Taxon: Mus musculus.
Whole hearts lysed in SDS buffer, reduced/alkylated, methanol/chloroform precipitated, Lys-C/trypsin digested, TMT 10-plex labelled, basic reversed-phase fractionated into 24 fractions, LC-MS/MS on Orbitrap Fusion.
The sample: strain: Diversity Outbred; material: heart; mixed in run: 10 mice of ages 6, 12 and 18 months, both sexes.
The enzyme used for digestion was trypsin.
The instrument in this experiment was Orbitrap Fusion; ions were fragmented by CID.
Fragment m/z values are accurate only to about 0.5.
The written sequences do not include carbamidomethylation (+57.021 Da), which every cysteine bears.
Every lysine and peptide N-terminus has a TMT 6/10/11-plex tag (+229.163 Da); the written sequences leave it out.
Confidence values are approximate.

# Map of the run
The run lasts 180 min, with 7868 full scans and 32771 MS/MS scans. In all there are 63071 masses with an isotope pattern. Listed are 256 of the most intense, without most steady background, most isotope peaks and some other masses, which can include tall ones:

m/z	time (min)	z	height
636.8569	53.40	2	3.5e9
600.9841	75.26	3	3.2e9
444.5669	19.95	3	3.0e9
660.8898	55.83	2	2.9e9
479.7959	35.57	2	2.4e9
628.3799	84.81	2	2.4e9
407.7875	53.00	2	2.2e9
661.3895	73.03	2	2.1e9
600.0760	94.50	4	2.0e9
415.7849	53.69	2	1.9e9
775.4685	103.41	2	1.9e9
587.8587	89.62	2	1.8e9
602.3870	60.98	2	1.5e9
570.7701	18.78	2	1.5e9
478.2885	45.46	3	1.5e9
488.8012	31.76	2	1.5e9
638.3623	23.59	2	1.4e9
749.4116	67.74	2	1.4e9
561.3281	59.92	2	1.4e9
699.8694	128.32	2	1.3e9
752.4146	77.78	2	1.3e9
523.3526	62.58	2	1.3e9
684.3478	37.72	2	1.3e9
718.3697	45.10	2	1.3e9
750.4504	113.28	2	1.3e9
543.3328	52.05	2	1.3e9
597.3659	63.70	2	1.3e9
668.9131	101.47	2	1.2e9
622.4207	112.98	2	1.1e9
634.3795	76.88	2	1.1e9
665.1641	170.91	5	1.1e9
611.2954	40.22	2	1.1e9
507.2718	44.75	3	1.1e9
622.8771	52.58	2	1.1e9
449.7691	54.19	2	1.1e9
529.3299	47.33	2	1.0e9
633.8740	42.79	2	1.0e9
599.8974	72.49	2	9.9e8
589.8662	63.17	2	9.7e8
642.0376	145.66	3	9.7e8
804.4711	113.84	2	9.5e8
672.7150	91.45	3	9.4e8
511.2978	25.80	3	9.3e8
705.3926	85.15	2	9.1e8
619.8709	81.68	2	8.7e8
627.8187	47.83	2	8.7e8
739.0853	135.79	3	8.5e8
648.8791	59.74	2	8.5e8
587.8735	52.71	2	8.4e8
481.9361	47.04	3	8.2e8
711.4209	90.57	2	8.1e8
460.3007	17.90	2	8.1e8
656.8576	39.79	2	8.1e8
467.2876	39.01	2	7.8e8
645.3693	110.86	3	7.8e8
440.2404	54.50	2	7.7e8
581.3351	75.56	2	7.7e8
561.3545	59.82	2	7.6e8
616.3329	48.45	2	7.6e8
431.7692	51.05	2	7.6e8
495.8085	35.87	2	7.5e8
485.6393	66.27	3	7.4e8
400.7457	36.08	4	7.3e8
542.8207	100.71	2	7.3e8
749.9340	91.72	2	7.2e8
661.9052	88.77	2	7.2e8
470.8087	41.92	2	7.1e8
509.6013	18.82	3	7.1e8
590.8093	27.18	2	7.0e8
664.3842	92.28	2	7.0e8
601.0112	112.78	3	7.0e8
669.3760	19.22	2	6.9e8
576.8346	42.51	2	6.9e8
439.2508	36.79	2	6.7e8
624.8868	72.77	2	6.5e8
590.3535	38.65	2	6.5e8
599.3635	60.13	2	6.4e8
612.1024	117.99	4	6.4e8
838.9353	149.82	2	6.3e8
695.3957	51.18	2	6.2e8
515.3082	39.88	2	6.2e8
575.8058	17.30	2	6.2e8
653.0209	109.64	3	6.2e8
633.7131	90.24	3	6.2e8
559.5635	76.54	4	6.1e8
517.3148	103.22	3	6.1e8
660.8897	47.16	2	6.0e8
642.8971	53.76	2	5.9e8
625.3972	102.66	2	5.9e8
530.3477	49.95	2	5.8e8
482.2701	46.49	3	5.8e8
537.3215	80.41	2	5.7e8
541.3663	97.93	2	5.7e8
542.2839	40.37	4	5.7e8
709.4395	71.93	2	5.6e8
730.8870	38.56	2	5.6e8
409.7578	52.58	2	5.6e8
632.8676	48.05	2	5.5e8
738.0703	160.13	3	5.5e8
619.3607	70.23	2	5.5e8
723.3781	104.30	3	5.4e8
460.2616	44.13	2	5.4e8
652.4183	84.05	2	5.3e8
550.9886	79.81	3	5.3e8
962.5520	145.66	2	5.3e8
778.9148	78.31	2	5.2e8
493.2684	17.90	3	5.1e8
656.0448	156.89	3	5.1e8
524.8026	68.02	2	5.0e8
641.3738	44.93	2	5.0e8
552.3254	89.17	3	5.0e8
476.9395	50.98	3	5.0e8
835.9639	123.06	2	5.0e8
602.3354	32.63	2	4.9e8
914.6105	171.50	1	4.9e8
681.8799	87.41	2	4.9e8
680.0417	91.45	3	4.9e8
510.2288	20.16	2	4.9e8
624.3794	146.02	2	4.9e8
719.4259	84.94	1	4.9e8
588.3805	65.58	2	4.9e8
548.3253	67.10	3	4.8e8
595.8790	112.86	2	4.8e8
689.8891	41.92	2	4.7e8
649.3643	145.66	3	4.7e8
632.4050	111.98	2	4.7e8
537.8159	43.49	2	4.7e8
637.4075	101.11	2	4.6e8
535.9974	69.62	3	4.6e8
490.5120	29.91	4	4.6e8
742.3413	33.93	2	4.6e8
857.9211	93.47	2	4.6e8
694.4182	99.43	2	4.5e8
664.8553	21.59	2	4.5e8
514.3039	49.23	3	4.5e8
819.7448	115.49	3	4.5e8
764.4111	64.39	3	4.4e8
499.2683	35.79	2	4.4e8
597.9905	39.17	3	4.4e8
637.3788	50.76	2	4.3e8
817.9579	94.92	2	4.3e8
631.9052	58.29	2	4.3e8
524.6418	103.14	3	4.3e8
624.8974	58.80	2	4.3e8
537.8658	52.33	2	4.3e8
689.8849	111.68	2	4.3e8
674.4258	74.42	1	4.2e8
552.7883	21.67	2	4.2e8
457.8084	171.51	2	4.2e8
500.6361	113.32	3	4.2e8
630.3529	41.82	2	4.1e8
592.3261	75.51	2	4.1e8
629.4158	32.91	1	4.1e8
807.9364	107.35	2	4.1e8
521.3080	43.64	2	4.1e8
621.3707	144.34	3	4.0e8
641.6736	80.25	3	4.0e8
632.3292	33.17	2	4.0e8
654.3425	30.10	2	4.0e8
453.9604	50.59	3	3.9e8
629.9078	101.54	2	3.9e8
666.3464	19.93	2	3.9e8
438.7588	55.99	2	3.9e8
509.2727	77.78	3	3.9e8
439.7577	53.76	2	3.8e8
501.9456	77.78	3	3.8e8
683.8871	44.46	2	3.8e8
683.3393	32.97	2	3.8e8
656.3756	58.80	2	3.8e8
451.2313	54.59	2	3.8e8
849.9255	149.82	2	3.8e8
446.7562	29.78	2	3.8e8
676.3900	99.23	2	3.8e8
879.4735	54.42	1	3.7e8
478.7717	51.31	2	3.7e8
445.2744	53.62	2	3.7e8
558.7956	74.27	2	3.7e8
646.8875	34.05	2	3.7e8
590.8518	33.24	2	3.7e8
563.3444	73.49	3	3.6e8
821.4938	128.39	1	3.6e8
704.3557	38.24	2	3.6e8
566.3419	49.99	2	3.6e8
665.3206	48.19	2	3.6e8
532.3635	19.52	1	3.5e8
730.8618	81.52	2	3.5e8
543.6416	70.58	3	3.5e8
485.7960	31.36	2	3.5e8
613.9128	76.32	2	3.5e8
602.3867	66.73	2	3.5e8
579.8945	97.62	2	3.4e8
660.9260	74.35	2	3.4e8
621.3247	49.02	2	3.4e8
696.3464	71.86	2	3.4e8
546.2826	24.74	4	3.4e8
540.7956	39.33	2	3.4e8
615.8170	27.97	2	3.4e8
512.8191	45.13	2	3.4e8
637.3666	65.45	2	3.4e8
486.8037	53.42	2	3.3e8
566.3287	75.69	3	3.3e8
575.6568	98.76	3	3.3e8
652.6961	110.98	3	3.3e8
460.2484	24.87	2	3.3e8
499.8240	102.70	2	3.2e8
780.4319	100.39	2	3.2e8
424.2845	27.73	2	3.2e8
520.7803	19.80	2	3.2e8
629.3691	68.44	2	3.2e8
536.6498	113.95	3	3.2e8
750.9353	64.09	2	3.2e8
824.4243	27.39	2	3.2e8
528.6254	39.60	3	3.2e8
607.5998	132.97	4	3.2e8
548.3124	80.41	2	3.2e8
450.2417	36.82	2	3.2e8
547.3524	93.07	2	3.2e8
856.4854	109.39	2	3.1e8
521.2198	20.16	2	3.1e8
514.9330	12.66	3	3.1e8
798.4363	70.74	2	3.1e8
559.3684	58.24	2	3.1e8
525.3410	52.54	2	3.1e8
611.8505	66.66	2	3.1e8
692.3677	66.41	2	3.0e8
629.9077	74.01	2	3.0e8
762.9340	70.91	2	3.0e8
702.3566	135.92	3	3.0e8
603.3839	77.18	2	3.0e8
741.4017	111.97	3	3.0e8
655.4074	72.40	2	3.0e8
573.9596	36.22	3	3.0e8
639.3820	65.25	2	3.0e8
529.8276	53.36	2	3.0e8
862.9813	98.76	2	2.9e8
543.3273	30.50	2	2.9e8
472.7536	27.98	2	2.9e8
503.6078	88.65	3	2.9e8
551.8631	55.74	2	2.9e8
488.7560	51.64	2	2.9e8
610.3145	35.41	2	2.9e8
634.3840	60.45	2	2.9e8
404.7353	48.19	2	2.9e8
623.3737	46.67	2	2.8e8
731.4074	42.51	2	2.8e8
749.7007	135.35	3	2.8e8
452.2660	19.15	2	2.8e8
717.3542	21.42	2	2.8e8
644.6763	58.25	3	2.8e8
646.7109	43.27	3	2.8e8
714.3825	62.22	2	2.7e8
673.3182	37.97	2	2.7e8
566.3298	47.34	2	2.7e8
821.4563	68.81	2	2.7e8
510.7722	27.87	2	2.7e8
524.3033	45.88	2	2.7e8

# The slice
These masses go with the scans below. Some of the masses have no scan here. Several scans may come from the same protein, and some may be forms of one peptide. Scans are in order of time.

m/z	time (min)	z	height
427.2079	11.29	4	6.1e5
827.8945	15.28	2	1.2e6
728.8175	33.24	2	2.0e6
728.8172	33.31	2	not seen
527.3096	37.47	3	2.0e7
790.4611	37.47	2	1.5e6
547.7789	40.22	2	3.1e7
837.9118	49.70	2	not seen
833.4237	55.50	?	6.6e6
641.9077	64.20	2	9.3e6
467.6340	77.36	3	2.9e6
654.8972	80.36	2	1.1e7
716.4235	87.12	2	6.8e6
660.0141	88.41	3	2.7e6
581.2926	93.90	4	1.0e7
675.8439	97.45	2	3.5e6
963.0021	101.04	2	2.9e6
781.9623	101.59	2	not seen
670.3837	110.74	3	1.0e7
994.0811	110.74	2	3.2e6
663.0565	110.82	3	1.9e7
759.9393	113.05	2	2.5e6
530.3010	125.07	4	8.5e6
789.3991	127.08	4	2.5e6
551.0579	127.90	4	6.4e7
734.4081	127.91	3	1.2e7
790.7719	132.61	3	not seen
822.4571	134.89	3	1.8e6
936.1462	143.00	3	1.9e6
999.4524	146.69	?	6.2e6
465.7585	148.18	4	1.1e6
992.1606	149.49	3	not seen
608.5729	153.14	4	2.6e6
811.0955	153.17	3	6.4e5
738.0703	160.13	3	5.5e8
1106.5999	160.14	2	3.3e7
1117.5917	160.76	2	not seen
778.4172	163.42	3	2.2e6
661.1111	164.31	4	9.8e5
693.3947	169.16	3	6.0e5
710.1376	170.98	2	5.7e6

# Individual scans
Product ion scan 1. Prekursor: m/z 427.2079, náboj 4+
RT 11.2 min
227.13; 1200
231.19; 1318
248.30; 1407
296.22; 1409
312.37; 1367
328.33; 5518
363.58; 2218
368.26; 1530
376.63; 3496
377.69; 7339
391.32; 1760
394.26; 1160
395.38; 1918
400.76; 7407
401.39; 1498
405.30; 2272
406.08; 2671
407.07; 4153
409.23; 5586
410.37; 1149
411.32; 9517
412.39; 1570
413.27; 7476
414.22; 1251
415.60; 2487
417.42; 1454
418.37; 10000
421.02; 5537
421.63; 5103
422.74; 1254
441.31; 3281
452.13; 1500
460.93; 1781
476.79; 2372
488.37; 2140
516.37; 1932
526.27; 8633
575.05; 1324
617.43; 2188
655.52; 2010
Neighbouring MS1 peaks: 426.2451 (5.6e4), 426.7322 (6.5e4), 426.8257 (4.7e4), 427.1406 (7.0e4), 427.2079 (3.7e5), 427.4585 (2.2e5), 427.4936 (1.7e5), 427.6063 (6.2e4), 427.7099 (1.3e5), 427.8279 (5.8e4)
Annotated peaks:
ion	m/z
y3	411.32
b7++	526.27
b5++	413.27
b4++	377.69
y5++	328.33
y10+++	407.07
y7++	441.31
y8++	476.79
b3	617.43
b2	488.37
y5	655.52
y3 isotope	412.39
y2	312.37
b8++	575.05
Sequences that fit:
1. EEEHAPEPM[+15.9949]VHR	99%
Protein: Cardiomyopathy-associated protein 5 (Cmya5, Q70KF4)

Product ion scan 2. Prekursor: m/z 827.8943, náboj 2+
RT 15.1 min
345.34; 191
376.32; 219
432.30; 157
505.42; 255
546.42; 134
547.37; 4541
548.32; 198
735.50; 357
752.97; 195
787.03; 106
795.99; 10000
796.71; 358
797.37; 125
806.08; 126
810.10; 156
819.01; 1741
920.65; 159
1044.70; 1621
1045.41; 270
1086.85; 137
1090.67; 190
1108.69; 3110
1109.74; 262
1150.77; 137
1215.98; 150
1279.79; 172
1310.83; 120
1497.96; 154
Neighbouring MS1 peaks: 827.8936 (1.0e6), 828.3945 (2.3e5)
Annotated peaks:
ion	m/z
b3	547.37
y7	1108.69
precursor-H2O++	819.01
y4	735.50
y7 isotope	1109.74
y2	505.42
y1	376.32
b3 isotope	548.32
b1	345.34
y7-H2O	1090.67
b2	432.30
Sequences that fit:
1. DSDPM[+15.9949]ETEEK	99%
Protein: 26S proteasome non-ATPase regulatory subunit 1 (Psmd1, Q3TXS7)

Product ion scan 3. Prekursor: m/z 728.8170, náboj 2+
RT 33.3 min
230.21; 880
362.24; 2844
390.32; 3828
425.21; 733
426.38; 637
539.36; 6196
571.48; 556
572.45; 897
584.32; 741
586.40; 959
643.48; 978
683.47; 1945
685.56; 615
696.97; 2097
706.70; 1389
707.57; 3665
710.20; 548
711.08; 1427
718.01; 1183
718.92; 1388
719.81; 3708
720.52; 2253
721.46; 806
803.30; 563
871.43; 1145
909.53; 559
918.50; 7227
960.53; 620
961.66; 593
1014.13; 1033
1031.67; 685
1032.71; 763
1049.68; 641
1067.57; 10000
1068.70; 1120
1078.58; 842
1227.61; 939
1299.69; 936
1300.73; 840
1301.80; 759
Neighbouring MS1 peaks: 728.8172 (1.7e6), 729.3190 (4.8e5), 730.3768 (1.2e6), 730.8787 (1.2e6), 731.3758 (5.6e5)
Annotated peaks:
ion	m/z
y9	1067.57
b6	918.50
y4	539.36
b1	390.32
precursor-H2O++	719.81
a1 or y3-NH3	362.24
y7	871.43
y9 isotope	1068.70
b4	643.48
b3	586.40
b7	1078.58
y9-H2O	1049.68
Sequences that fit:
1. CPVGCDCFGR	99%
Protein: Carboxypeptidase N subunit 2 (Cpn2, Q9DBB9)

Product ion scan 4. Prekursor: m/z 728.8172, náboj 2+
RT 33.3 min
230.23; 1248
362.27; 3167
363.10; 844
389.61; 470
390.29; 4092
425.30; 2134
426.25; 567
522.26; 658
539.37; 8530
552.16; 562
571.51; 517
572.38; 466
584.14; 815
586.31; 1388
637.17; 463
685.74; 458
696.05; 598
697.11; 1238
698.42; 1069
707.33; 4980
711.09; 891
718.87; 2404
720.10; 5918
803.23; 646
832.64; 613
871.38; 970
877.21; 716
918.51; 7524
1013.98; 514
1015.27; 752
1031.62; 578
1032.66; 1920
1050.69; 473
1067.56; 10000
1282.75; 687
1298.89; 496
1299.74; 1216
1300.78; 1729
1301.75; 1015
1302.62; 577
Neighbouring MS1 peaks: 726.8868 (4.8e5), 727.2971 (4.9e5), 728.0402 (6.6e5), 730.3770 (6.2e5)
The same precursor as scan 3 and at about the same time. Shared peaks include that scan's b1, b3, b6, y4, y7 and y9.
Annotated peaks:
ion	m/z
y9	1067.56
y4	539.37
b6	918.51
precursor-H2O++	720.10
b1	390.29
a1	362.27
b3	586.31
y7	871.38
b9	1282.75
y4-NH3	522.26
Sequences that fit:
1. CPVGCDCFGR	99%
Protein: Carboxypeptidase N subunit 2 (Cpn2, Q9DBB9)

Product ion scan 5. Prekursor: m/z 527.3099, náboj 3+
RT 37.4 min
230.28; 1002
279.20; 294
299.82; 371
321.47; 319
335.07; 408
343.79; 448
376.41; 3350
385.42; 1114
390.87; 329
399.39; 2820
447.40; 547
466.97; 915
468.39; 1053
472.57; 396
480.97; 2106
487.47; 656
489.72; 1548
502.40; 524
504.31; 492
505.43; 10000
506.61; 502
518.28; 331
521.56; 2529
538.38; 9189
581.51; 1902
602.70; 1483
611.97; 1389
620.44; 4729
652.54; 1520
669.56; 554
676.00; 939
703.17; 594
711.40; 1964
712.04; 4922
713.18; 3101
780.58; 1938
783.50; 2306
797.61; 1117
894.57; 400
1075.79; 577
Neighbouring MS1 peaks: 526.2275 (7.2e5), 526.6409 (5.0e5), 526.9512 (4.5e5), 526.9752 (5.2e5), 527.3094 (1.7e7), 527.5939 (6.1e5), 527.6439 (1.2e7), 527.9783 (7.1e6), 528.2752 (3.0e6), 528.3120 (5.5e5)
Annotated peaks:
ion	m/z
y2	505.43
b7++	538.38
y3	620.44
y1	376.41
b5++	399.39
precursor-H2O+++	521.56
y4	783.50
b6++	480.97
b5-NH3	780.58
b3-NH3	581.51
b4-NH3	652.54
b8++	602.70
b5	797.61
b2-NH3	468.39
y2-H2O	487.47
b7	1075.79
b4	669.56
y5-H2O++	447.40
y2 isotope	506.61
y5-NH3	894.57
b3++	299.82
Sequences that fit:
1. RVLAQYDEK	99%
Protein: Cardiomyopathy-associated protein 5 (Cmya5, Q70KF4)

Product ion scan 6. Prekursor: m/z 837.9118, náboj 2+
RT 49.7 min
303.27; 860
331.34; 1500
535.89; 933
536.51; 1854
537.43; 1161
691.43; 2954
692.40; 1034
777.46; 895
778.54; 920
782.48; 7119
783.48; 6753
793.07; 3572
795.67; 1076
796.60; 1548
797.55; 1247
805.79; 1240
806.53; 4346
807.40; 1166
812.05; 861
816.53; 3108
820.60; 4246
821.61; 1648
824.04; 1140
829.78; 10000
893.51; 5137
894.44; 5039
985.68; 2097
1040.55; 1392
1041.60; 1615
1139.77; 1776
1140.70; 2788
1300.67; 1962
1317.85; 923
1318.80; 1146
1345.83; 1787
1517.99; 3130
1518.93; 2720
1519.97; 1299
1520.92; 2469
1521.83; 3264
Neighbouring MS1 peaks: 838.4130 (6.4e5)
Annotated peaks:
ion	m/z
y4	782.48
b6	893.51
b4	691.43
y2	536.51
b8	1139.77
b1	331.34
b7	1040.55
b4 isotope	692.40
b5	778.54
a1	303.27
Sequences that fit:
1. TCAESDFVCK	99%
Protein: Very low-density lipoprotein receptor (Vldlr, P98156)

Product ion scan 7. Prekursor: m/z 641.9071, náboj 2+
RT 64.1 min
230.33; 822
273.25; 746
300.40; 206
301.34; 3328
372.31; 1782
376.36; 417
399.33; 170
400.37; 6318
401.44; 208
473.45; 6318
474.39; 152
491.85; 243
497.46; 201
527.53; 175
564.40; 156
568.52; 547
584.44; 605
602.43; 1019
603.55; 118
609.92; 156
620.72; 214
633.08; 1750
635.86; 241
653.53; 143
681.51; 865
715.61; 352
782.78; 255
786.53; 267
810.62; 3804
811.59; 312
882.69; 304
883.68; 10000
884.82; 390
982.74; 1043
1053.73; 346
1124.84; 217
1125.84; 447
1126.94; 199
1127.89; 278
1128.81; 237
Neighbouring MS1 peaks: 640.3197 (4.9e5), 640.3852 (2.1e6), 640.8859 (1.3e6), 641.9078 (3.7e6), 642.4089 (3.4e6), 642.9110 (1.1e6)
Annotated peaks:
ion	m/z
y6	883.68
b2	400.37
y2	473.45
b6	810.62
b1	301.34
a2	372.31
precursor-H2O++	633.08
y7	982.74
y3	602.43
b5	681.51
a1	273.25
y3-H2O	584.44
b4	568.52
y1	376.36
y6 isotope	884.82
y4	715.61
b6 isotope	811.59
y5	786.53
y7++	491.85
b2 isotope	401.44
b3	497.46
y2 isotope	474.39
y3 isotope	603.55
Sequences that fit:
1. AVPAIEPK	99%
Protein: Cardiomyopathy-associated protein 5 (Cmya5, Q70KF4)

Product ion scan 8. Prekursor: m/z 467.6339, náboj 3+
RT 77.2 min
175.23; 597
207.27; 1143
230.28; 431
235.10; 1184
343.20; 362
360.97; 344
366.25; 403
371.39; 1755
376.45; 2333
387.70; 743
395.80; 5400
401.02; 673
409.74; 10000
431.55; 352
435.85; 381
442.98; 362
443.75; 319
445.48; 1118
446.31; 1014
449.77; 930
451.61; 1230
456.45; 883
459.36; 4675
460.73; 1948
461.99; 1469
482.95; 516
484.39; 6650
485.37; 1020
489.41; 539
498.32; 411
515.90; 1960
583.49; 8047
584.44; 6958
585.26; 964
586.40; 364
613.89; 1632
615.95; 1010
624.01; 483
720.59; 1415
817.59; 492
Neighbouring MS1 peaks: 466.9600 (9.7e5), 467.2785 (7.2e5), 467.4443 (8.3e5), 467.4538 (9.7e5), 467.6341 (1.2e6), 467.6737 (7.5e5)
Annotated peaks:
ion	m/z
b5++ or y7++	409.74
y5	583.49
y4	484.39
b6++	459.36
b7++	515.90
y3	371.39
b9++	613.89
precursor-H2O+++	461.99
y6	720.59
y4 isotope	485.37
b2	456.45
y1	175.23
y7	817.59
b1	343.20
y6++	360.97
Sequences that fit:
1. ILQPHVIPVR	99%
Protein: Intermembrane lipid transfer protein VPS13A (Vps13a, Q5H8C4)

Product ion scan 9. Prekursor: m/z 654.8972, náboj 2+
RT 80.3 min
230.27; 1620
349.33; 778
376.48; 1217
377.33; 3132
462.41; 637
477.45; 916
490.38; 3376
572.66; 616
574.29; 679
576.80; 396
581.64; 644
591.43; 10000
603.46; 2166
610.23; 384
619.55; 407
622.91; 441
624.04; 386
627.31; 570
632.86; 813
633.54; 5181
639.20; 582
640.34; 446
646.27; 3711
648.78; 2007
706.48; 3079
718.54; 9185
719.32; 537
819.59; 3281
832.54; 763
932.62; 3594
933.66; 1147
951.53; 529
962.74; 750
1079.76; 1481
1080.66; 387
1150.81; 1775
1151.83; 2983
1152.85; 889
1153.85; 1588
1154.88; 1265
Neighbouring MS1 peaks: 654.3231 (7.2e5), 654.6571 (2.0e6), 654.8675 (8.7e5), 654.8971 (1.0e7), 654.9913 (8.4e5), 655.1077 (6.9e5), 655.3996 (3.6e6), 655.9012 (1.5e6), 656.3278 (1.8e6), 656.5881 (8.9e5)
Annotated peaks:
ion	m/z
y3	591.43
b4	718.54
precursor-H2O++	646.27
y6	932.62
b2	490.38
y5	819.59
b1	377.33
y4	706.48
b3	603.46
y1	376.48
y2	477.45
a1	349.33
b5	832.54
a2	462.41
Sequences that fit:
1. FIIDNTK	85%
2. FLLDTNK	15%
Another sequence also explains some of the peaks.
Protein: Phospholipase A-2-activating protein (Plaa, P27612)

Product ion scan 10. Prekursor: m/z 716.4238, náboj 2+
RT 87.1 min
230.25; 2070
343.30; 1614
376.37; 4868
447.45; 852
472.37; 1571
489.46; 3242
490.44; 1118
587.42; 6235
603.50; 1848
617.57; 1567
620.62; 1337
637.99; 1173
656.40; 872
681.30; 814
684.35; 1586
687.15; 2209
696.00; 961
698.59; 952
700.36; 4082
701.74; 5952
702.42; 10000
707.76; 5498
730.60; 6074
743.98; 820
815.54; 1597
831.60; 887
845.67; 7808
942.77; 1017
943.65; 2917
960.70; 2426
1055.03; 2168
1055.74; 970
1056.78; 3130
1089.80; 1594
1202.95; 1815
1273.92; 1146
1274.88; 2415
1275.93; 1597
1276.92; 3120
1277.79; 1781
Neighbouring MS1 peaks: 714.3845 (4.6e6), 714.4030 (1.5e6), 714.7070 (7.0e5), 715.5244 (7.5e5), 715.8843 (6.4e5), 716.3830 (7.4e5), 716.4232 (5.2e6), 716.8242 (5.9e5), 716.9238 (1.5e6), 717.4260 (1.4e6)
Annotated peaks:
ion	m/z
b4	702.42
y5	845.67
b3	587.42
y4	730.60
precursor-H2O++	707.76
y1	376.37
y2	489.46
b7	1056.78
b6 or y6-NH3	943.65
y6	960.70
b1	343.30
b5	815.54
y7	1089.80
b4-H2O	684.35
b2	472.37
y3	617.57
y2 isotope	490.44
Sequences that fit:
1. LEDDLQIK	99%
Protein: Serine/threonine-protein kinase TNNI3K (Tnni3k, Q5GIG6)

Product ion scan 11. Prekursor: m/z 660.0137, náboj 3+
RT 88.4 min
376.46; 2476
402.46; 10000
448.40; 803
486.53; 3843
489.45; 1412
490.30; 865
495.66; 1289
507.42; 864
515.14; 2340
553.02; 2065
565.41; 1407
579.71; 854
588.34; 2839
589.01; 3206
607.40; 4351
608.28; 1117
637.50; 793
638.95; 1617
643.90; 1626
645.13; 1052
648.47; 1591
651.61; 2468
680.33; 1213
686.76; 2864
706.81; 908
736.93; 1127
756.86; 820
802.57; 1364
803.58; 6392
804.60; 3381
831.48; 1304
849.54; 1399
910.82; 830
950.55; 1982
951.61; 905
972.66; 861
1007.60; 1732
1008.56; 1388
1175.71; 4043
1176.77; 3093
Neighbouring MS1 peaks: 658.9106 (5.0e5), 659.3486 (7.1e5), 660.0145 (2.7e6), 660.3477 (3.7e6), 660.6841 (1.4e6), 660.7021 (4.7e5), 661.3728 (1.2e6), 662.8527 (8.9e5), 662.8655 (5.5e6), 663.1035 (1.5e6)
Annotated peaks:
ion	m/z
y5++	402.46
y5	803.58
y3	607.40
b9	1175.71
y7++	486.53
y5 isotope	804.60
b9 isotope	1176.77
b11++	686.76
b9++	588.34
y1	376.46
y8++	515.14
b8++	553.02
b6	950.55
b7	1007.60
y10++	638.95
y9++	565.41
b5	849.54
b7 isotope	1008.56
b5-H2O	831.48
y3 isotope	608.28
b6 isotope	951.61
Sequences that fit:
1. EDIDFTGPAPVCAK	99%
Protein: Probable leucine--tRNA ligase, mitochondrial (Lars2, Q8VDC0)

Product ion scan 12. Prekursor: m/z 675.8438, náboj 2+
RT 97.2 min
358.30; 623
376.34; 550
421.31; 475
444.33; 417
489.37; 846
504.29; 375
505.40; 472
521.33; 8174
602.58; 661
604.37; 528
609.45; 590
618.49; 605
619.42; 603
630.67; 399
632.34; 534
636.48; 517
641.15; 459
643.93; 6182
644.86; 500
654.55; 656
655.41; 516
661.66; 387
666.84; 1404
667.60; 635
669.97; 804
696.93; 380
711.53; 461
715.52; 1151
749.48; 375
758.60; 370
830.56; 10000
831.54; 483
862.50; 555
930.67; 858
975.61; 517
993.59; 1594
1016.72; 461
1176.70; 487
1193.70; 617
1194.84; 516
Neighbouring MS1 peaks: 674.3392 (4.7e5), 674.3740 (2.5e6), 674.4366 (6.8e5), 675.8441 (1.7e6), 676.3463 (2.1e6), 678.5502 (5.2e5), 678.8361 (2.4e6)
Annotated peaks:
ion	m/z
b5	830.56
y3	521.33
y7	993.59
precursor-H2O++	666.84
b4	715.52
b2	489.37
b3	602.58
b1	358.30
y6	862.50
y7-H2O	975.61
y4	636.48
b7	1176.70
b5 isotope	831.54
b6	1016.72
y3-NH3	504.29
y5	749.48
Sequences that fit:
1. QMLLDWCR	99%
Protein: Smoothelin (Smtn, Q921U8)

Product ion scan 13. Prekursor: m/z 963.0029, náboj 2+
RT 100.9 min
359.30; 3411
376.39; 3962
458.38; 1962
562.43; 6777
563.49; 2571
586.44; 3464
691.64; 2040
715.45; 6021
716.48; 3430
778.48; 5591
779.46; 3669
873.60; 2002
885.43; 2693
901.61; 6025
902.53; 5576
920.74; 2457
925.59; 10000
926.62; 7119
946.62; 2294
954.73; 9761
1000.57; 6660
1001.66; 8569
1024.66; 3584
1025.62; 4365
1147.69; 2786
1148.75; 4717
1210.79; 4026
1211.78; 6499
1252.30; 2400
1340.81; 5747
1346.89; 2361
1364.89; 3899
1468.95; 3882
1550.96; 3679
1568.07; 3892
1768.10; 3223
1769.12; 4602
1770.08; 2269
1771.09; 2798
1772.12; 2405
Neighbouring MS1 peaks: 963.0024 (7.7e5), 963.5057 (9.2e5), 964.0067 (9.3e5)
Annotated peaks:
ion	m/z
y6	925.59
y6 isotope	926.62
y3	562.43
b6	1000.57
b5	901.61
b4	715.45
y5	778.48
y8	1210.79
y1	376.39
y5 isotope	779.46
y7	1024.66
b3	586.44
b4 isotope	716.48
b1	359.30
b7	1147.69
y3 isotope	563.49
y4	691.64
a5	873.60
b2	458.38
Sequences that fit:
1. EVQEWVFSEGEK	99%
Protein: Cardiomyopathy-associated protein 5 (Cmya5, Q70KF4)

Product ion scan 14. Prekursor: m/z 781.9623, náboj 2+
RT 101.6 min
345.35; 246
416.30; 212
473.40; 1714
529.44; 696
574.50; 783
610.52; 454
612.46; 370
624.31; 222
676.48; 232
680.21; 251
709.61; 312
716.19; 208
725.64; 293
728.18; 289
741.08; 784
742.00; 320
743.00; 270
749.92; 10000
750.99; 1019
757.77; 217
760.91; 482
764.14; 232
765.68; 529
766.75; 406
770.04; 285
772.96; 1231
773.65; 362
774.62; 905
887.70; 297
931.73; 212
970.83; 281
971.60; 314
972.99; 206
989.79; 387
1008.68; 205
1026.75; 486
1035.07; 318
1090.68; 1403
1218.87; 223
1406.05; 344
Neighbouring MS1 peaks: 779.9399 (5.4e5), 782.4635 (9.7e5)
Annotated peaks:
ion	m/z
y2	473.40
b8	1090.68
precursor-H2O++	772.96
y5	774.62
y3	574.50
b3	529.44
b7	989.79
b7-H2O	971.60
y6	887.70
b1	345.35
b4	676.48
y9	1218.87
b2	416.30
Sequences that fit:
1. DALM[+15.9949]ISLTPK	99%
Protein: Ig gamma-3 chain C region (P03987)

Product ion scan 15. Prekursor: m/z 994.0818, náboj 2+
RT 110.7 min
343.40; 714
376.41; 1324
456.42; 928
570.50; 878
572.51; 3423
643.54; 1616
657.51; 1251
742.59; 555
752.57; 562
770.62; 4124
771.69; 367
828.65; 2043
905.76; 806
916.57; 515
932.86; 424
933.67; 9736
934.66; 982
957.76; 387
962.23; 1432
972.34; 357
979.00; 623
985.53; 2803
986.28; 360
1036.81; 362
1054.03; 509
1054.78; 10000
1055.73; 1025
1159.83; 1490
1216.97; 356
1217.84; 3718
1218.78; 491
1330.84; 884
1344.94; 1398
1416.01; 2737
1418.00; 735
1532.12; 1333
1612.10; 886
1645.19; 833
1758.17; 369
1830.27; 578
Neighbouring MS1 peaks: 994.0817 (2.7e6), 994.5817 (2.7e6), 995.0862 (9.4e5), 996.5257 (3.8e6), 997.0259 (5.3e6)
Annotated peaks:
ion	m/z
y8	1054.78
b6	933.67
b5	770.62
y9	1217.84
y3	572.51
precursor-H2O++	985.53
b11	1416.01
y6	828.65
y4	643.54
b8	1159.83
b10	1344.94
y12	1532.12
y1	376.41
b4	657.51
y8 isotope	1055.73
b6 isotope	934.66
b2	456.42
b13	1612.10
y10	1330.84
b3	570.50
y13	1645.19
a6	905.76
y11	1418.00
b1	343.40
b5-H2O	752.57
a5	742.59
b6-NH3	916.57
y9 isotope	1218.78
y7	957.76
y8-H2O	1036.81
b9	1216.97
Sequences that fit:
1. LINSLYPEGQAPVK	99%
Protein: Transgelin-2 (Tagln2, Q9WVA4)

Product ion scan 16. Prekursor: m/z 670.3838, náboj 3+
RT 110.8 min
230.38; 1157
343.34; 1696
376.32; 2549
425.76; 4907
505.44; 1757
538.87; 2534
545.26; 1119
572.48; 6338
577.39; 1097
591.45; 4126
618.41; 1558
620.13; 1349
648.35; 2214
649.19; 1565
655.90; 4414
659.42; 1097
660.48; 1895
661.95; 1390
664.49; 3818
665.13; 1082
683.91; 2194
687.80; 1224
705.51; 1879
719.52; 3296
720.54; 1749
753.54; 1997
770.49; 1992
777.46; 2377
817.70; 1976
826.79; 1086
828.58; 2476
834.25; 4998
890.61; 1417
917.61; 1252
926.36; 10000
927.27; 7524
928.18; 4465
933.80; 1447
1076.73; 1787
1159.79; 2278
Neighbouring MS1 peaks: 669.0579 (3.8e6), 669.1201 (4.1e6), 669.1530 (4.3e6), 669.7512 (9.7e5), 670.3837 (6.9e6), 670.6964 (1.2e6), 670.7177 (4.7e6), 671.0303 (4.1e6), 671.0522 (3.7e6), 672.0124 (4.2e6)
Annotated peaks: -
Sequences that fit: unknown

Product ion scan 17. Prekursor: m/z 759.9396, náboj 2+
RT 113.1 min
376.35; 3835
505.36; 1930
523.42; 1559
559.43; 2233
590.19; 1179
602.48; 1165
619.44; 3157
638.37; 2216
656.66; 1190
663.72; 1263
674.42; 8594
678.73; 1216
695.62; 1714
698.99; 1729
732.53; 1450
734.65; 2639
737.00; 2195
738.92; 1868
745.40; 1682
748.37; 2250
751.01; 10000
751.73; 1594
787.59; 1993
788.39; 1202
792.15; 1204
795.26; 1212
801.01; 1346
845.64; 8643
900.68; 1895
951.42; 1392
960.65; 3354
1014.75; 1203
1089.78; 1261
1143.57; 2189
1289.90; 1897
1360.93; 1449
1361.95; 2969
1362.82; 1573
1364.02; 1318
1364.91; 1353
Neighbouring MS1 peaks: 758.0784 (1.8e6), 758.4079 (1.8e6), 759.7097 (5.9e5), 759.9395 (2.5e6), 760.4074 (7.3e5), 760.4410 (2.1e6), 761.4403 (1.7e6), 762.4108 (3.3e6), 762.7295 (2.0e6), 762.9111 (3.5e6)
Annotated peaks:
ion	m/z
precursor-H2O++	751.01
y5	845.64
b4	674.42
y1	376.35
y6	960.65
y3	619.44
b3	559.43
b8	1143.57
b5	787.59
y2	505.36
b6	900.68
y4	732.53
y7	1089.78
b7	1014.75
Sequences that fit:
1. SLEDLLNEK	99%
Protein: Microtubule-associated tumor suppressor 1 homolog (Mtus1, Q5HZI1)

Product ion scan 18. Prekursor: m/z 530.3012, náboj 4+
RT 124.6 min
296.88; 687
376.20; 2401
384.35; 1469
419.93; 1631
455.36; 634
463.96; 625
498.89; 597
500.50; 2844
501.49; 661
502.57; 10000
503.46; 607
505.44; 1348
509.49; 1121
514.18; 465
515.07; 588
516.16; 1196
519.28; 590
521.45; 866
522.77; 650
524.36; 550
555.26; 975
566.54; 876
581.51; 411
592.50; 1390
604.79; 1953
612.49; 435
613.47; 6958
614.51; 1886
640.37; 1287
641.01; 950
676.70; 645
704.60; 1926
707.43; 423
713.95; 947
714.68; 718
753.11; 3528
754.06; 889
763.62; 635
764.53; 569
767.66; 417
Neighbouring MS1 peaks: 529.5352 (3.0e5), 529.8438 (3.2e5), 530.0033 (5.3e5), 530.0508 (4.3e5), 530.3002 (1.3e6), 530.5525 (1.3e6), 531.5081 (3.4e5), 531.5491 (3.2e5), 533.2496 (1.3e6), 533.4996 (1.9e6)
Annotated peaks: -
Sequences that fit: unknown

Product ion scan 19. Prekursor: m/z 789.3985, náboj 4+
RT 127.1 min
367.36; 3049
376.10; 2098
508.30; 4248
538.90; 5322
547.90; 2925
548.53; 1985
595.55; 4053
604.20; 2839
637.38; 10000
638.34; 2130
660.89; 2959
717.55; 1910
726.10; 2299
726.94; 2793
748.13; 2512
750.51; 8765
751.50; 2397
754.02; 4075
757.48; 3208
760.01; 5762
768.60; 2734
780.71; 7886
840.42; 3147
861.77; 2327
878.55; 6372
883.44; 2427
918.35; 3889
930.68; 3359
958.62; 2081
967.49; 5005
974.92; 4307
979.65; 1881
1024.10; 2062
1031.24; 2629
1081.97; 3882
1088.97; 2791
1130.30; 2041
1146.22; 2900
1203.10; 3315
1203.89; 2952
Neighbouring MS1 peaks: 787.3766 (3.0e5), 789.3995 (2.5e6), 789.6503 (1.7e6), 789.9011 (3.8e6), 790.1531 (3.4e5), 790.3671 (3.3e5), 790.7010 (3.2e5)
Annotated peaks:
ion	m/z
y4	637.38
y5	750.51
y6	878.55
b18+++	760.01
b15++	967.49
y15++	974.92
y3	508.30
y14++	918.35
y17++	1081.97
b19++	1203.10
b20+++	840.42
b1	367.36
b10++	660.89
b8++	547.90
y18++	1146.22
b17++	1088.97
y16++	1031.24
b21+++	883.44
y5 isotope	751.50
y13++	861.77
b17+++	726.10
y4 isotope	638.34
b16++	1024.10
b18-H2O++	1130.30
b11++	717.55
y7	979.65
Sequences that fit:
1. HPNGTQETILLNHTFNETQIEWFR	99%
Protein: Aconitate hydratase, mitochondrial (Aco2, Q99KI0)

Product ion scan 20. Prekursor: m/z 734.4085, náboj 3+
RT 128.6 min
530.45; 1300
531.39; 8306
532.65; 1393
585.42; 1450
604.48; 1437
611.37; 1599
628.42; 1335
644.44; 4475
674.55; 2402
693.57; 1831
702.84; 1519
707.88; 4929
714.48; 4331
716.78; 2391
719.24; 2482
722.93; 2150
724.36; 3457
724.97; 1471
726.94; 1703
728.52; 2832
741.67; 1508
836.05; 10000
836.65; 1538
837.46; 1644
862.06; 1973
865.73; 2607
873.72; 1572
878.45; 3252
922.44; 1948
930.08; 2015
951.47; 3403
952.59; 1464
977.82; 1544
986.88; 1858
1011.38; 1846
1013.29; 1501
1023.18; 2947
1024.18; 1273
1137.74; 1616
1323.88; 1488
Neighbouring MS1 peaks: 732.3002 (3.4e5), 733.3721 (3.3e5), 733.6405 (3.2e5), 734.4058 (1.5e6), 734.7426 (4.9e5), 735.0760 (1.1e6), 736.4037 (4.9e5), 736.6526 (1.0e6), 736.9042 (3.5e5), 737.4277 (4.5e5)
Annotated peaks:
ion	m/z
y13++	836.05
b3	531.39
b4	644.44
b7	951.47
y7	878.45
precursor-H2O+++	728.52
y15++	922.44
b8	1137.74
y5-NH3	611.37
y6 or b5	741.67
b9	1323.88
b7 isotope	952.59
y5	628.42
Sequences that fit:
1. EGDLPPLWWHIVTRPR	99%
Protein: NADH dehydrogenase [ubiquinone] 1 beta subcomplex subunit 9 (Ndufb9, Q9CQJ8)

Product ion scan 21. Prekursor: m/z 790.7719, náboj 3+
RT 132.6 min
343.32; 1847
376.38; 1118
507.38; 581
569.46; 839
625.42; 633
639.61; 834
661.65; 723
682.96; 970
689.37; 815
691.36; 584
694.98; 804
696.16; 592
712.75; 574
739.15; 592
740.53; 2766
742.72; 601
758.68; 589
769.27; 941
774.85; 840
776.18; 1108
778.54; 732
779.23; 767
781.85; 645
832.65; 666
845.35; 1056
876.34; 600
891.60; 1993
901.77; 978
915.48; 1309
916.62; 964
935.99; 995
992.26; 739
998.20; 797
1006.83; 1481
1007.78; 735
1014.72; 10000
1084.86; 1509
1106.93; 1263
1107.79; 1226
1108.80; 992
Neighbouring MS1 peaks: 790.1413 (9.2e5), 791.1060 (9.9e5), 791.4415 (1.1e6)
Annotated peaks:
ion	m/z
y16++	1014.72
b11++	740.53
y6	891.60
b1	343.32
y1	376.38
y13++	845.35
y14++	901.77
b10++	682.96
b3	569.46
y9++	639.61
y10-H2O++	694.98
b16++	998.20
b13++	832.65
b9++	625.42
b14++	876.34
y2	507.38
Sequences that fit:
1. LPELNPAERDDLASIMK	99%
Protein: Galactose-1-phosphate uridylyltransferase (Galt, Q03249)

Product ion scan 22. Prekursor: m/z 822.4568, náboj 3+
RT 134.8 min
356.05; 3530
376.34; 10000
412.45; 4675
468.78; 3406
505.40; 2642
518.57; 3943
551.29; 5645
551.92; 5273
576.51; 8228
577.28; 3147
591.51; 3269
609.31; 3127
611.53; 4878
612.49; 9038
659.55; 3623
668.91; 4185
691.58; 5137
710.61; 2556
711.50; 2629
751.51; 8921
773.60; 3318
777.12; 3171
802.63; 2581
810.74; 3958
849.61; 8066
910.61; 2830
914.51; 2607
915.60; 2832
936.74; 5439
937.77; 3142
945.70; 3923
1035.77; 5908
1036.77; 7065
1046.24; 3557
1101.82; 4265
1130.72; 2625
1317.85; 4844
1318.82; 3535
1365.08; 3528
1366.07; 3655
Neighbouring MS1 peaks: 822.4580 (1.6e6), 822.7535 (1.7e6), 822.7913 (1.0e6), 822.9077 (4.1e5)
Annotated peaks:
ion	m/z
y1	376.34
y3	576.51
b8	1035.77
b7	936.74
y4	691.58
b4	611.53
y10	1317.85
y8	1101.82
b14-H2O++	810.74
b16++	945.70
b11 isotope	1366.07
y10++	659.55
y10 isotope	1318.82
b11	1365.08
b7 isotope	937.77
y6	915.60
y2	505.40
b12++	711.50
b9-H2O	1130.72
b5	710.61
Sequences that fit:
1. GVPQVLIVITDGESHDAEK	99%
Protein: Collagen alpha-6(VI) chain (Col6a6, Q8C6K9)

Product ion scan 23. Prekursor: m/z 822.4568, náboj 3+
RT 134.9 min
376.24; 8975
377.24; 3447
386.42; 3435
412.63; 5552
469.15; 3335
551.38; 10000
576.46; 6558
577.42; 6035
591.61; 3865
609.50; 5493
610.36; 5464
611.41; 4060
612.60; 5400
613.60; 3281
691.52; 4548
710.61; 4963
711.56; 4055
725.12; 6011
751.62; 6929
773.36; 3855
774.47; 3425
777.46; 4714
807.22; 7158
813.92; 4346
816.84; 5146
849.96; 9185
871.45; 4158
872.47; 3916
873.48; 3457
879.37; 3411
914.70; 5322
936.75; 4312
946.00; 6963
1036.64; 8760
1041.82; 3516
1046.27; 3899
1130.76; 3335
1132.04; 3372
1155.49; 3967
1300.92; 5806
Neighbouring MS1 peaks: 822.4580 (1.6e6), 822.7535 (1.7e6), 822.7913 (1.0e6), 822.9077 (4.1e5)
The same precursor as scan 22 and at about the same time. The peaks in common include scan 22's b5, b7, b16++, y1, y3 and y4.
Annotated peaks:
ion	m/z
y1	376.24
b16++	946.00
y3	576.46
precursor-H2O+++	816.84
b5	710.61
y4	691.52
b7	936.75
b2	386.42
Sequences that fit:
1. GVPQVLIVITDGESHDAEK	90%
Protein: Collagen alpha-6(VI) chain (Col6a6, Q8C6K9)

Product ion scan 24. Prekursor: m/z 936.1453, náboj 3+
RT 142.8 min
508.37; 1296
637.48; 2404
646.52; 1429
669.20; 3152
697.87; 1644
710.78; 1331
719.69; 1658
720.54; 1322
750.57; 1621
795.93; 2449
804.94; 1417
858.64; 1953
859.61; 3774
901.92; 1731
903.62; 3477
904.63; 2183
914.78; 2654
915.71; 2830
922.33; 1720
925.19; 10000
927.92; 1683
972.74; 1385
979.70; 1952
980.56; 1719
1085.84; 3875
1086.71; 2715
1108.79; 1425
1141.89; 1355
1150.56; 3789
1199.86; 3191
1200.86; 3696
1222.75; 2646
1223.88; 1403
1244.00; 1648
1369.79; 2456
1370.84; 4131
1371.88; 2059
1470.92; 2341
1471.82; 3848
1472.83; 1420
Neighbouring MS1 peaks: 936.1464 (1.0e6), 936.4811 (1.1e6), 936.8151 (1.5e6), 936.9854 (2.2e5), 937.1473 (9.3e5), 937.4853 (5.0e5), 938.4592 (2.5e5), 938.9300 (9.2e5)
Compared with scan 19, the neutral mass is about 348.15 Da lighter. Shared peaks include that scan's y3, y4, y5 and y7. Shifted by that mass, divided by the ion's charge: that scan's b17++ to 914.78 (b14++ here).
Annotated peaks:
ion	m/z
b8 or b17++	1085.84
b18++	1150.56
b6	859.61
b9	1199.86
b10++	669.20
b14++	914.78
y9	1222.75
y10	1369.79
y4	637.48
y11	1470.92
y7	979.70
b11++	719.69
y5	750.57
y8	1108.79
y9 isotope	1223.88
b7	972.74
b11-H2O++	710.78
y3	508.37
Sequences that fit:
1. GTQETILLNHTFNETQIEWFR	99%
Protein: Aconitate hydratase, mitochondrial (Aco2, Q99KI0)

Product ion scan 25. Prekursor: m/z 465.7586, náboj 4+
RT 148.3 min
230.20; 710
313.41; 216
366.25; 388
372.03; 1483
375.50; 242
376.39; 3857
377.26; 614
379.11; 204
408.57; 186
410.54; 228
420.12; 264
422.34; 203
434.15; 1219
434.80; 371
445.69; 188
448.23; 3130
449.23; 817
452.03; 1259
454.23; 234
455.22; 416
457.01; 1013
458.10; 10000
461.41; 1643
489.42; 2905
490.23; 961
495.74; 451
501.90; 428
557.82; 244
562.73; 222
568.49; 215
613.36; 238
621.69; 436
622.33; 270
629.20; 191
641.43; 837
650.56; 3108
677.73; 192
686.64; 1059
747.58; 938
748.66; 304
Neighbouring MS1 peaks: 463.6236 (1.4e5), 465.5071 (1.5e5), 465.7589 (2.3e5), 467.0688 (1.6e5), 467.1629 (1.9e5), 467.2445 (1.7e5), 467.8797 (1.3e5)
Annotated peaks:
ion	m/z
y1	376.39
b2	448.23
y10++	650.56
y2	489.42
precursor-H2O++++	461.41
b11++	686.64
y2 isotope	490.23
b5	747.58
y10-H2O++	641.43
b2 isotope	449.23
y1 isotope	377.26
b5 isotope	748.66
Sequences that fit:
1. AFLGESISALDIK and a calcium ion in place of two protons (+37.947 Da), position not fixed by the fragments	90%
Protein: Collagen alpha-6(VI) chain (Col6a6, Q8C6K9)

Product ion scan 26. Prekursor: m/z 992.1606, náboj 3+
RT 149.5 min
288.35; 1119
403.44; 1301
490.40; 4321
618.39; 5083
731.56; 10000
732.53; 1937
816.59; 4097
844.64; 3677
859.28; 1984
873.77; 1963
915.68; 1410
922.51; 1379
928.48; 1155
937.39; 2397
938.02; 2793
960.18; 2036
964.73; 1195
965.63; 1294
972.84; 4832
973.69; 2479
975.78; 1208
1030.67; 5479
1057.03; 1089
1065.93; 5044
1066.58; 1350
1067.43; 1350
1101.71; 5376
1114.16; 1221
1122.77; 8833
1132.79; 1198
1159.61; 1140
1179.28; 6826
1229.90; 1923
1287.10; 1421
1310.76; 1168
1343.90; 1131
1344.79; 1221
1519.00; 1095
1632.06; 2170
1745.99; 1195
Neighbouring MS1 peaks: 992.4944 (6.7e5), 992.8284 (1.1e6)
Annotated peaks:
ion	m/z
y6 or b4	731.56
y20++ or b18++	1122.77
b19++	1179.28
y9	1030.67
y10	1101.71
y5	618.39
b17++	1065.93
b15++ or b7	972.84
y4	490.40
b12++	816.59
y7	844.64
b14++	937.39
b12	1632.06
b13++	873.77
y11	1229.90
b21++	1287.10
y8	915.68
y3	403.44
b8	1132.79
b13	1745.99
y12	1343.90
y2	288.35
b11	1519.00
Sequences that fit:
1. LQMEAGLCEEQLNQADALLQSDIR	99%
Protein: Plectin (Plec, Q9QXS1)

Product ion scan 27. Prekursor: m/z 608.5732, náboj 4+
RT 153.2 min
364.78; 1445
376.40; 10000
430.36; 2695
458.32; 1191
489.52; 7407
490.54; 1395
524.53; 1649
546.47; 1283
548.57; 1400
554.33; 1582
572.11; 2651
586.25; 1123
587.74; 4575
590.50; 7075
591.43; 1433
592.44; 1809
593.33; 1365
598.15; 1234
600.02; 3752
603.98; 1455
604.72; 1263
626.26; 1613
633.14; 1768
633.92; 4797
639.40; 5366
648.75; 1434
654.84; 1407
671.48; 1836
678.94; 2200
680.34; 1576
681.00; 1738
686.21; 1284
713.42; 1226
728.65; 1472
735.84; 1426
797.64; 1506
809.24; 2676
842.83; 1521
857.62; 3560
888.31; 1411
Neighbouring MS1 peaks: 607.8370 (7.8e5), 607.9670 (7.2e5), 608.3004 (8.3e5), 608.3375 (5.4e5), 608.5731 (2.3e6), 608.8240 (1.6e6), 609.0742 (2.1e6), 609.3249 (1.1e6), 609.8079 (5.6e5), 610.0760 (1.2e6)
Annotated peaks:
ion	m/z
y1	376.40
y2	489.52
y3	590.50
b4-H2O	639.40
b14++	857.62
a2	430.36
y12++	809.24
y10++	678.94
b6-H2O	797.64
b5	728.65
y3 isotope	591.43
y11++	735.84
y14++	888.31
y2 isotope	490.54
b2	458.32
Sequences that fit:
1. LDAQASFLSEELAAQTIK + a calcium ion in place of two protons (+37.947 Da) (site open)	90%
Protein: Inter-alpha-trypsin inhibitor heavy chain H1 (Itih1, Q61702)

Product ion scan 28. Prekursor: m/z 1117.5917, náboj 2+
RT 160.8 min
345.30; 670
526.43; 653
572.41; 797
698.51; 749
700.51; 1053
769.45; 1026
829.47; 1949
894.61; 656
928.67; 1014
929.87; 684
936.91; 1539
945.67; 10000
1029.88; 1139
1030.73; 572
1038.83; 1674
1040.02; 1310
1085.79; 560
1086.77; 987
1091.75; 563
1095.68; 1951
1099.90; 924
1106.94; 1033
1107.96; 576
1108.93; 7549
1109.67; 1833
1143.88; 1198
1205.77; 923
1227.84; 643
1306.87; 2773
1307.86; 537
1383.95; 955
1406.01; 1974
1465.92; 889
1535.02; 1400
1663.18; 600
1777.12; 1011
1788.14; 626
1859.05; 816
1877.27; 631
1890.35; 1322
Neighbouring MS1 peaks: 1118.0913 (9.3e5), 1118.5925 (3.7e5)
Annotated peaks: -
Sequences that fit: not identified

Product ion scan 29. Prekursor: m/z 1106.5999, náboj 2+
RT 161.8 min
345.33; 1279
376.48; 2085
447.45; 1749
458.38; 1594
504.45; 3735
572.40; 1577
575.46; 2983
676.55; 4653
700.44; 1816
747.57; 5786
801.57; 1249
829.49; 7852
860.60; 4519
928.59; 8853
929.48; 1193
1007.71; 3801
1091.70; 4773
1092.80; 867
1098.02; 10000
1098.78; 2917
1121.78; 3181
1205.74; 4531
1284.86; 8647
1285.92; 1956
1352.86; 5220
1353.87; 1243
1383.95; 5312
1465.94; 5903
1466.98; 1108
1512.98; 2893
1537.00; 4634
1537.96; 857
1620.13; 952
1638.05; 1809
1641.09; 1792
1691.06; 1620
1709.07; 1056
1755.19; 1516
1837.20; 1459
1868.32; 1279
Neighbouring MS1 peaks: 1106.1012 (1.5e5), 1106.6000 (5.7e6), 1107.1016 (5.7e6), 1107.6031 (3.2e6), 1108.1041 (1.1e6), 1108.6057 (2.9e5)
Annotated peaks:
ion	m/z
precursor-H2O++	1098.02
b6	928.59
y10	1284.86
b5	829.49
b10	1465.94
y6	747.57
y11	1383.95
b9	1352.86
b7	1091.70
y5	676.55
b11	1537.00
b8	1205.74
y7	860.60
y8	1007.71
y3	504.45
y9	1121.78
y4	575.46
y12	1512.98
y1	376.48
y10 isotope	1285.92
b4	700.44
b12	1638.05
y13	1641.09
y2	447.45
b13-H2O	1691.06
b2	458.38
b3	572.40
y14	1755.19
b15	1837.20
b1	345.33
y15	1868.32
a5	801.57
b9 isotope	1353.87
b6 isotope	929.48
b10 isotope	1466.98
b13	1709.07
b7 isotope	1092.80
b11 isotope	1537.96
Sequences that fit:
1. DINQEVYNFLATAGAK	99%
Protein: Aconitate hydratase, mitochondrial (Aco2, Q99KI0)

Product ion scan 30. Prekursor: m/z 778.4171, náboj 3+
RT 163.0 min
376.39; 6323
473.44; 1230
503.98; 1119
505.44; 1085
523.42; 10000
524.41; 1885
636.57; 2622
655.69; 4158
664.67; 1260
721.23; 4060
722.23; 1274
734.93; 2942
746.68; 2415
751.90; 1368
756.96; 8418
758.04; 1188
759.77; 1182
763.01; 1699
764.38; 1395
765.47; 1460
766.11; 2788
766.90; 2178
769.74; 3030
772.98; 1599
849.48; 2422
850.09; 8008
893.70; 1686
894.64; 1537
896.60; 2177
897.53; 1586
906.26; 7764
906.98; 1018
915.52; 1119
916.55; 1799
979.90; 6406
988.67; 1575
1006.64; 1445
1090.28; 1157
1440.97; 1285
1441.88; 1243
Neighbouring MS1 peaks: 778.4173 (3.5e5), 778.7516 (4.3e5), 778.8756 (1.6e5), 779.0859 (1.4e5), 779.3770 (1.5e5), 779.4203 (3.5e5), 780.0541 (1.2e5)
Annotated peaks: -
Sequences that fit: none found

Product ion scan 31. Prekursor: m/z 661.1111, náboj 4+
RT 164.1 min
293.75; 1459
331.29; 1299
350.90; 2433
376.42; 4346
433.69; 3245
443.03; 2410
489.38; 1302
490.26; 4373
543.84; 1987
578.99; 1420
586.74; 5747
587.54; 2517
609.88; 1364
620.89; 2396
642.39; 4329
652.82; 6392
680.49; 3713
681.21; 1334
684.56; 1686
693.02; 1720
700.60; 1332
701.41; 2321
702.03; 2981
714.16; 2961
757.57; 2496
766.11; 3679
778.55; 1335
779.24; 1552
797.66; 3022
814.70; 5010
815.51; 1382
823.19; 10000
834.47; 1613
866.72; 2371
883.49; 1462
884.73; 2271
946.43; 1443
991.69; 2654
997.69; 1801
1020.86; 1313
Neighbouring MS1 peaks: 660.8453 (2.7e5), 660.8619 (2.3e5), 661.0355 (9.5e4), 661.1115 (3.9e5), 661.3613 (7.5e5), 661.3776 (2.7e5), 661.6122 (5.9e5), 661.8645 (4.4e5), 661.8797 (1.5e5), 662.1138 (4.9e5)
Annotated peaks:
ion	m/z
y12++	823.19
y3	586.74
y1	376.42
y11++	766.11
b5	797.66
y3 isotope	587.54
y4++	350.90
b9++	620.89
b6-H2O	866.72
y10++	701.41
b6	884.73
b7	997.69
b4	684.56
y4	700.60
y2	489.38
Sequences that fit:
1. FPPLISINENDPDLM[+15.9949]NPIK	99%
Protein: NADH-ubiquinone oxidoreductase chain 5 (Mtnd5, P03921)

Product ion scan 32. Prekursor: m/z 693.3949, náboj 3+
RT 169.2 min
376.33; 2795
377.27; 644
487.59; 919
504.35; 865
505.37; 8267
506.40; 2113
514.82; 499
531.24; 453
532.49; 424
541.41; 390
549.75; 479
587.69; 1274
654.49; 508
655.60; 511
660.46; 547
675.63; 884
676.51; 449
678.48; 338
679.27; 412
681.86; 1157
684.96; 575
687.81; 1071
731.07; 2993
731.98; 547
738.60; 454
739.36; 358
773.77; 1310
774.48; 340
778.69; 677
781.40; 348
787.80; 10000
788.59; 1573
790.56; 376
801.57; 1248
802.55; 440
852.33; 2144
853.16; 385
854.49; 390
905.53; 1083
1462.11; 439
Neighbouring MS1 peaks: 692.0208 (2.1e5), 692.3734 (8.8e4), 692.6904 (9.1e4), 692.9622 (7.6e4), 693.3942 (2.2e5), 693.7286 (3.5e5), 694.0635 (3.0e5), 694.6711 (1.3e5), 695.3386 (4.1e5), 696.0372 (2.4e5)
Annotated peaks:
ion	m/z
b13++	787.80
y2	505.37
b12++	731.07
y1	376.33
b14++	852.33
y2 isotope	506.40
b9++	587.69
b5	801.57
y6	905.53
precursor-H2O+++	687.81
y4	675.63
b13-H2O++	778.69
y1 isotope	377.27
b4	654.49
y4 isotope	676.51
b5 isotope	802.55
b3	541.41
y5	790.56
Sequences that fit:
1. VVLLFSDGLDDGIEK	99%
Protein: Collagen alpha-6(VI) chain (Col6a6, Q8C6K9)

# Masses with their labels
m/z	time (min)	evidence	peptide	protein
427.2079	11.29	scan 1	EEEHAPEPM[+15.9949]VHR	Cmya5
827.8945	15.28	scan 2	DSDPM[+15.9949]ETEEK	Psmd1
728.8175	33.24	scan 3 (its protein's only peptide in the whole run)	CPVGCDCFGR	Cpn2 (rests on one peptide)
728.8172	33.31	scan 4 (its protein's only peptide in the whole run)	CPVGCDCFGR	Cpn2 (rests on one peptide)
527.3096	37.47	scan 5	RVLAQYDEK	Cmya5
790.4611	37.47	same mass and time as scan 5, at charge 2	RVLAQYDEK	Cmya5
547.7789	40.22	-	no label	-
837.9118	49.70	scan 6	TCAESDFVCK	Vldlr
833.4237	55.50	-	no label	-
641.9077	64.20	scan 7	AVPAIEPK	Cmya5
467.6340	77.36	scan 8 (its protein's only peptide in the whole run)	ILQPHVIPVR	Vps13a (rests on one peptide)
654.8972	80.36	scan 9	FIIDNTK	Plaa
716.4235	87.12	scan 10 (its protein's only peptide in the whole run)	LEDDLQIK	Tnni3k (rests on one peptide)
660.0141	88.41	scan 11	EDIDFTGPAPVCAK	Lars2
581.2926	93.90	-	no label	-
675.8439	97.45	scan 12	QMLLDWCR	Smtn
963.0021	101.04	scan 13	EVQEWVFSEGEK	Cmya5
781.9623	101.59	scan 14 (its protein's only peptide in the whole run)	DALM[+15.9949]ISLTPK	Ig gamma-3 chain C region (P03987) (rests on one peptide)
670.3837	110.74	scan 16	no label	-
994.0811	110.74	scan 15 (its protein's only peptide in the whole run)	LINSLYPEGQAPVK	Tagln2 (rests on one peptide)
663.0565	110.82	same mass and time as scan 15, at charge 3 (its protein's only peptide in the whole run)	LINSLYPEGQAPVK	Tagln2 (rests on one peptide)
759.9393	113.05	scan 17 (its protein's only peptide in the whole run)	SLEDLLNEK	Mtus1 (rests on one peptide)
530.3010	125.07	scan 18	no label	-
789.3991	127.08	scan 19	HPNGTQETILLNHTFNETQIEWFR	Aco2
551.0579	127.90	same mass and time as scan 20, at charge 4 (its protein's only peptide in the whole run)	EGDLPPLWWHIVTRPR	Ndufb9 (rests on one peptide)
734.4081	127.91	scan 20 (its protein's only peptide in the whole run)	EGDLPPLWWHIVTRPR	Ndufb9 (rests on one peptide)
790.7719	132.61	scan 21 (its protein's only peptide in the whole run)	LPELNPAERDDLASIMK	Galt (rests on one peptide)
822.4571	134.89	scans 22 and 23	GVPQVLIVITDGESHDAEK	Col6a6
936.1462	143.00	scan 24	GTQETILLNHTFNETQIEWFR	Aco2
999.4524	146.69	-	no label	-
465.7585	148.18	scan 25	AFLGESISALDIK and a calcium ion in place of two protons (+37.947 Da), position not fixed by the fragments	Col6a6
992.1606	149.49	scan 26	LQMEAGLCEEQLNQADALLQSDIR	Plec
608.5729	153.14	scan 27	LDAQASFLSEELAAQTIK with a calcium ion in place of two protons (+37.947 Da) (unlocalised)	Itih1
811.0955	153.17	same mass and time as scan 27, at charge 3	LDAQASFLSEELAAQTIK, carrying a calcium ion in place of two protons (+37.947 Da) at an undetermined site	Itih1
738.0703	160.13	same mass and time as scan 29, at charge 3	DINQEVYNFLATAGAK	Aco2
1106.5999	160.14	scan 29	DINQEVYNFLATAGAK	Aco2
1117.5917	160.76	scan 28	no label	-
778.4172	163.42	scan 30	no label	-
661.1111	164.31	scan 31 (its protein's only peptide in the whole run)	FPPLISINENDPDLM[+15.9949]NPIK	Mtnd5 (rests on one peptide)
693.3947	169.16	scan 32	VVLLFSDGLDDGIEK	Col6a6
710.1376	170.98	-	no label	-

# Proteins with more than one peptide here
- Scans 1, 5, 7 and 13: 4 peptides of Cardiomyopathy-associated protein 5 (Cmya5, Q70KF4). These scans cover residues 710-721, 2010-2017, 2323-2334 and 3268-3276 of its 3739 residues.
- Scans 19, 24 and 29: 3 peptides of Aconitate hydratase, mitochondrial (Aco2, Q99KI0). These scans cover residues 145-160 and 744-767 of its 780 residues.
- Scans 22, 23, 25 and 32: 3 peptides of Collagen alpha-6(VI) chain (Col6a6, Q8C6K9). These scans cover residues 249-261, 909-927 and 1297-1311 of its 2265 residues.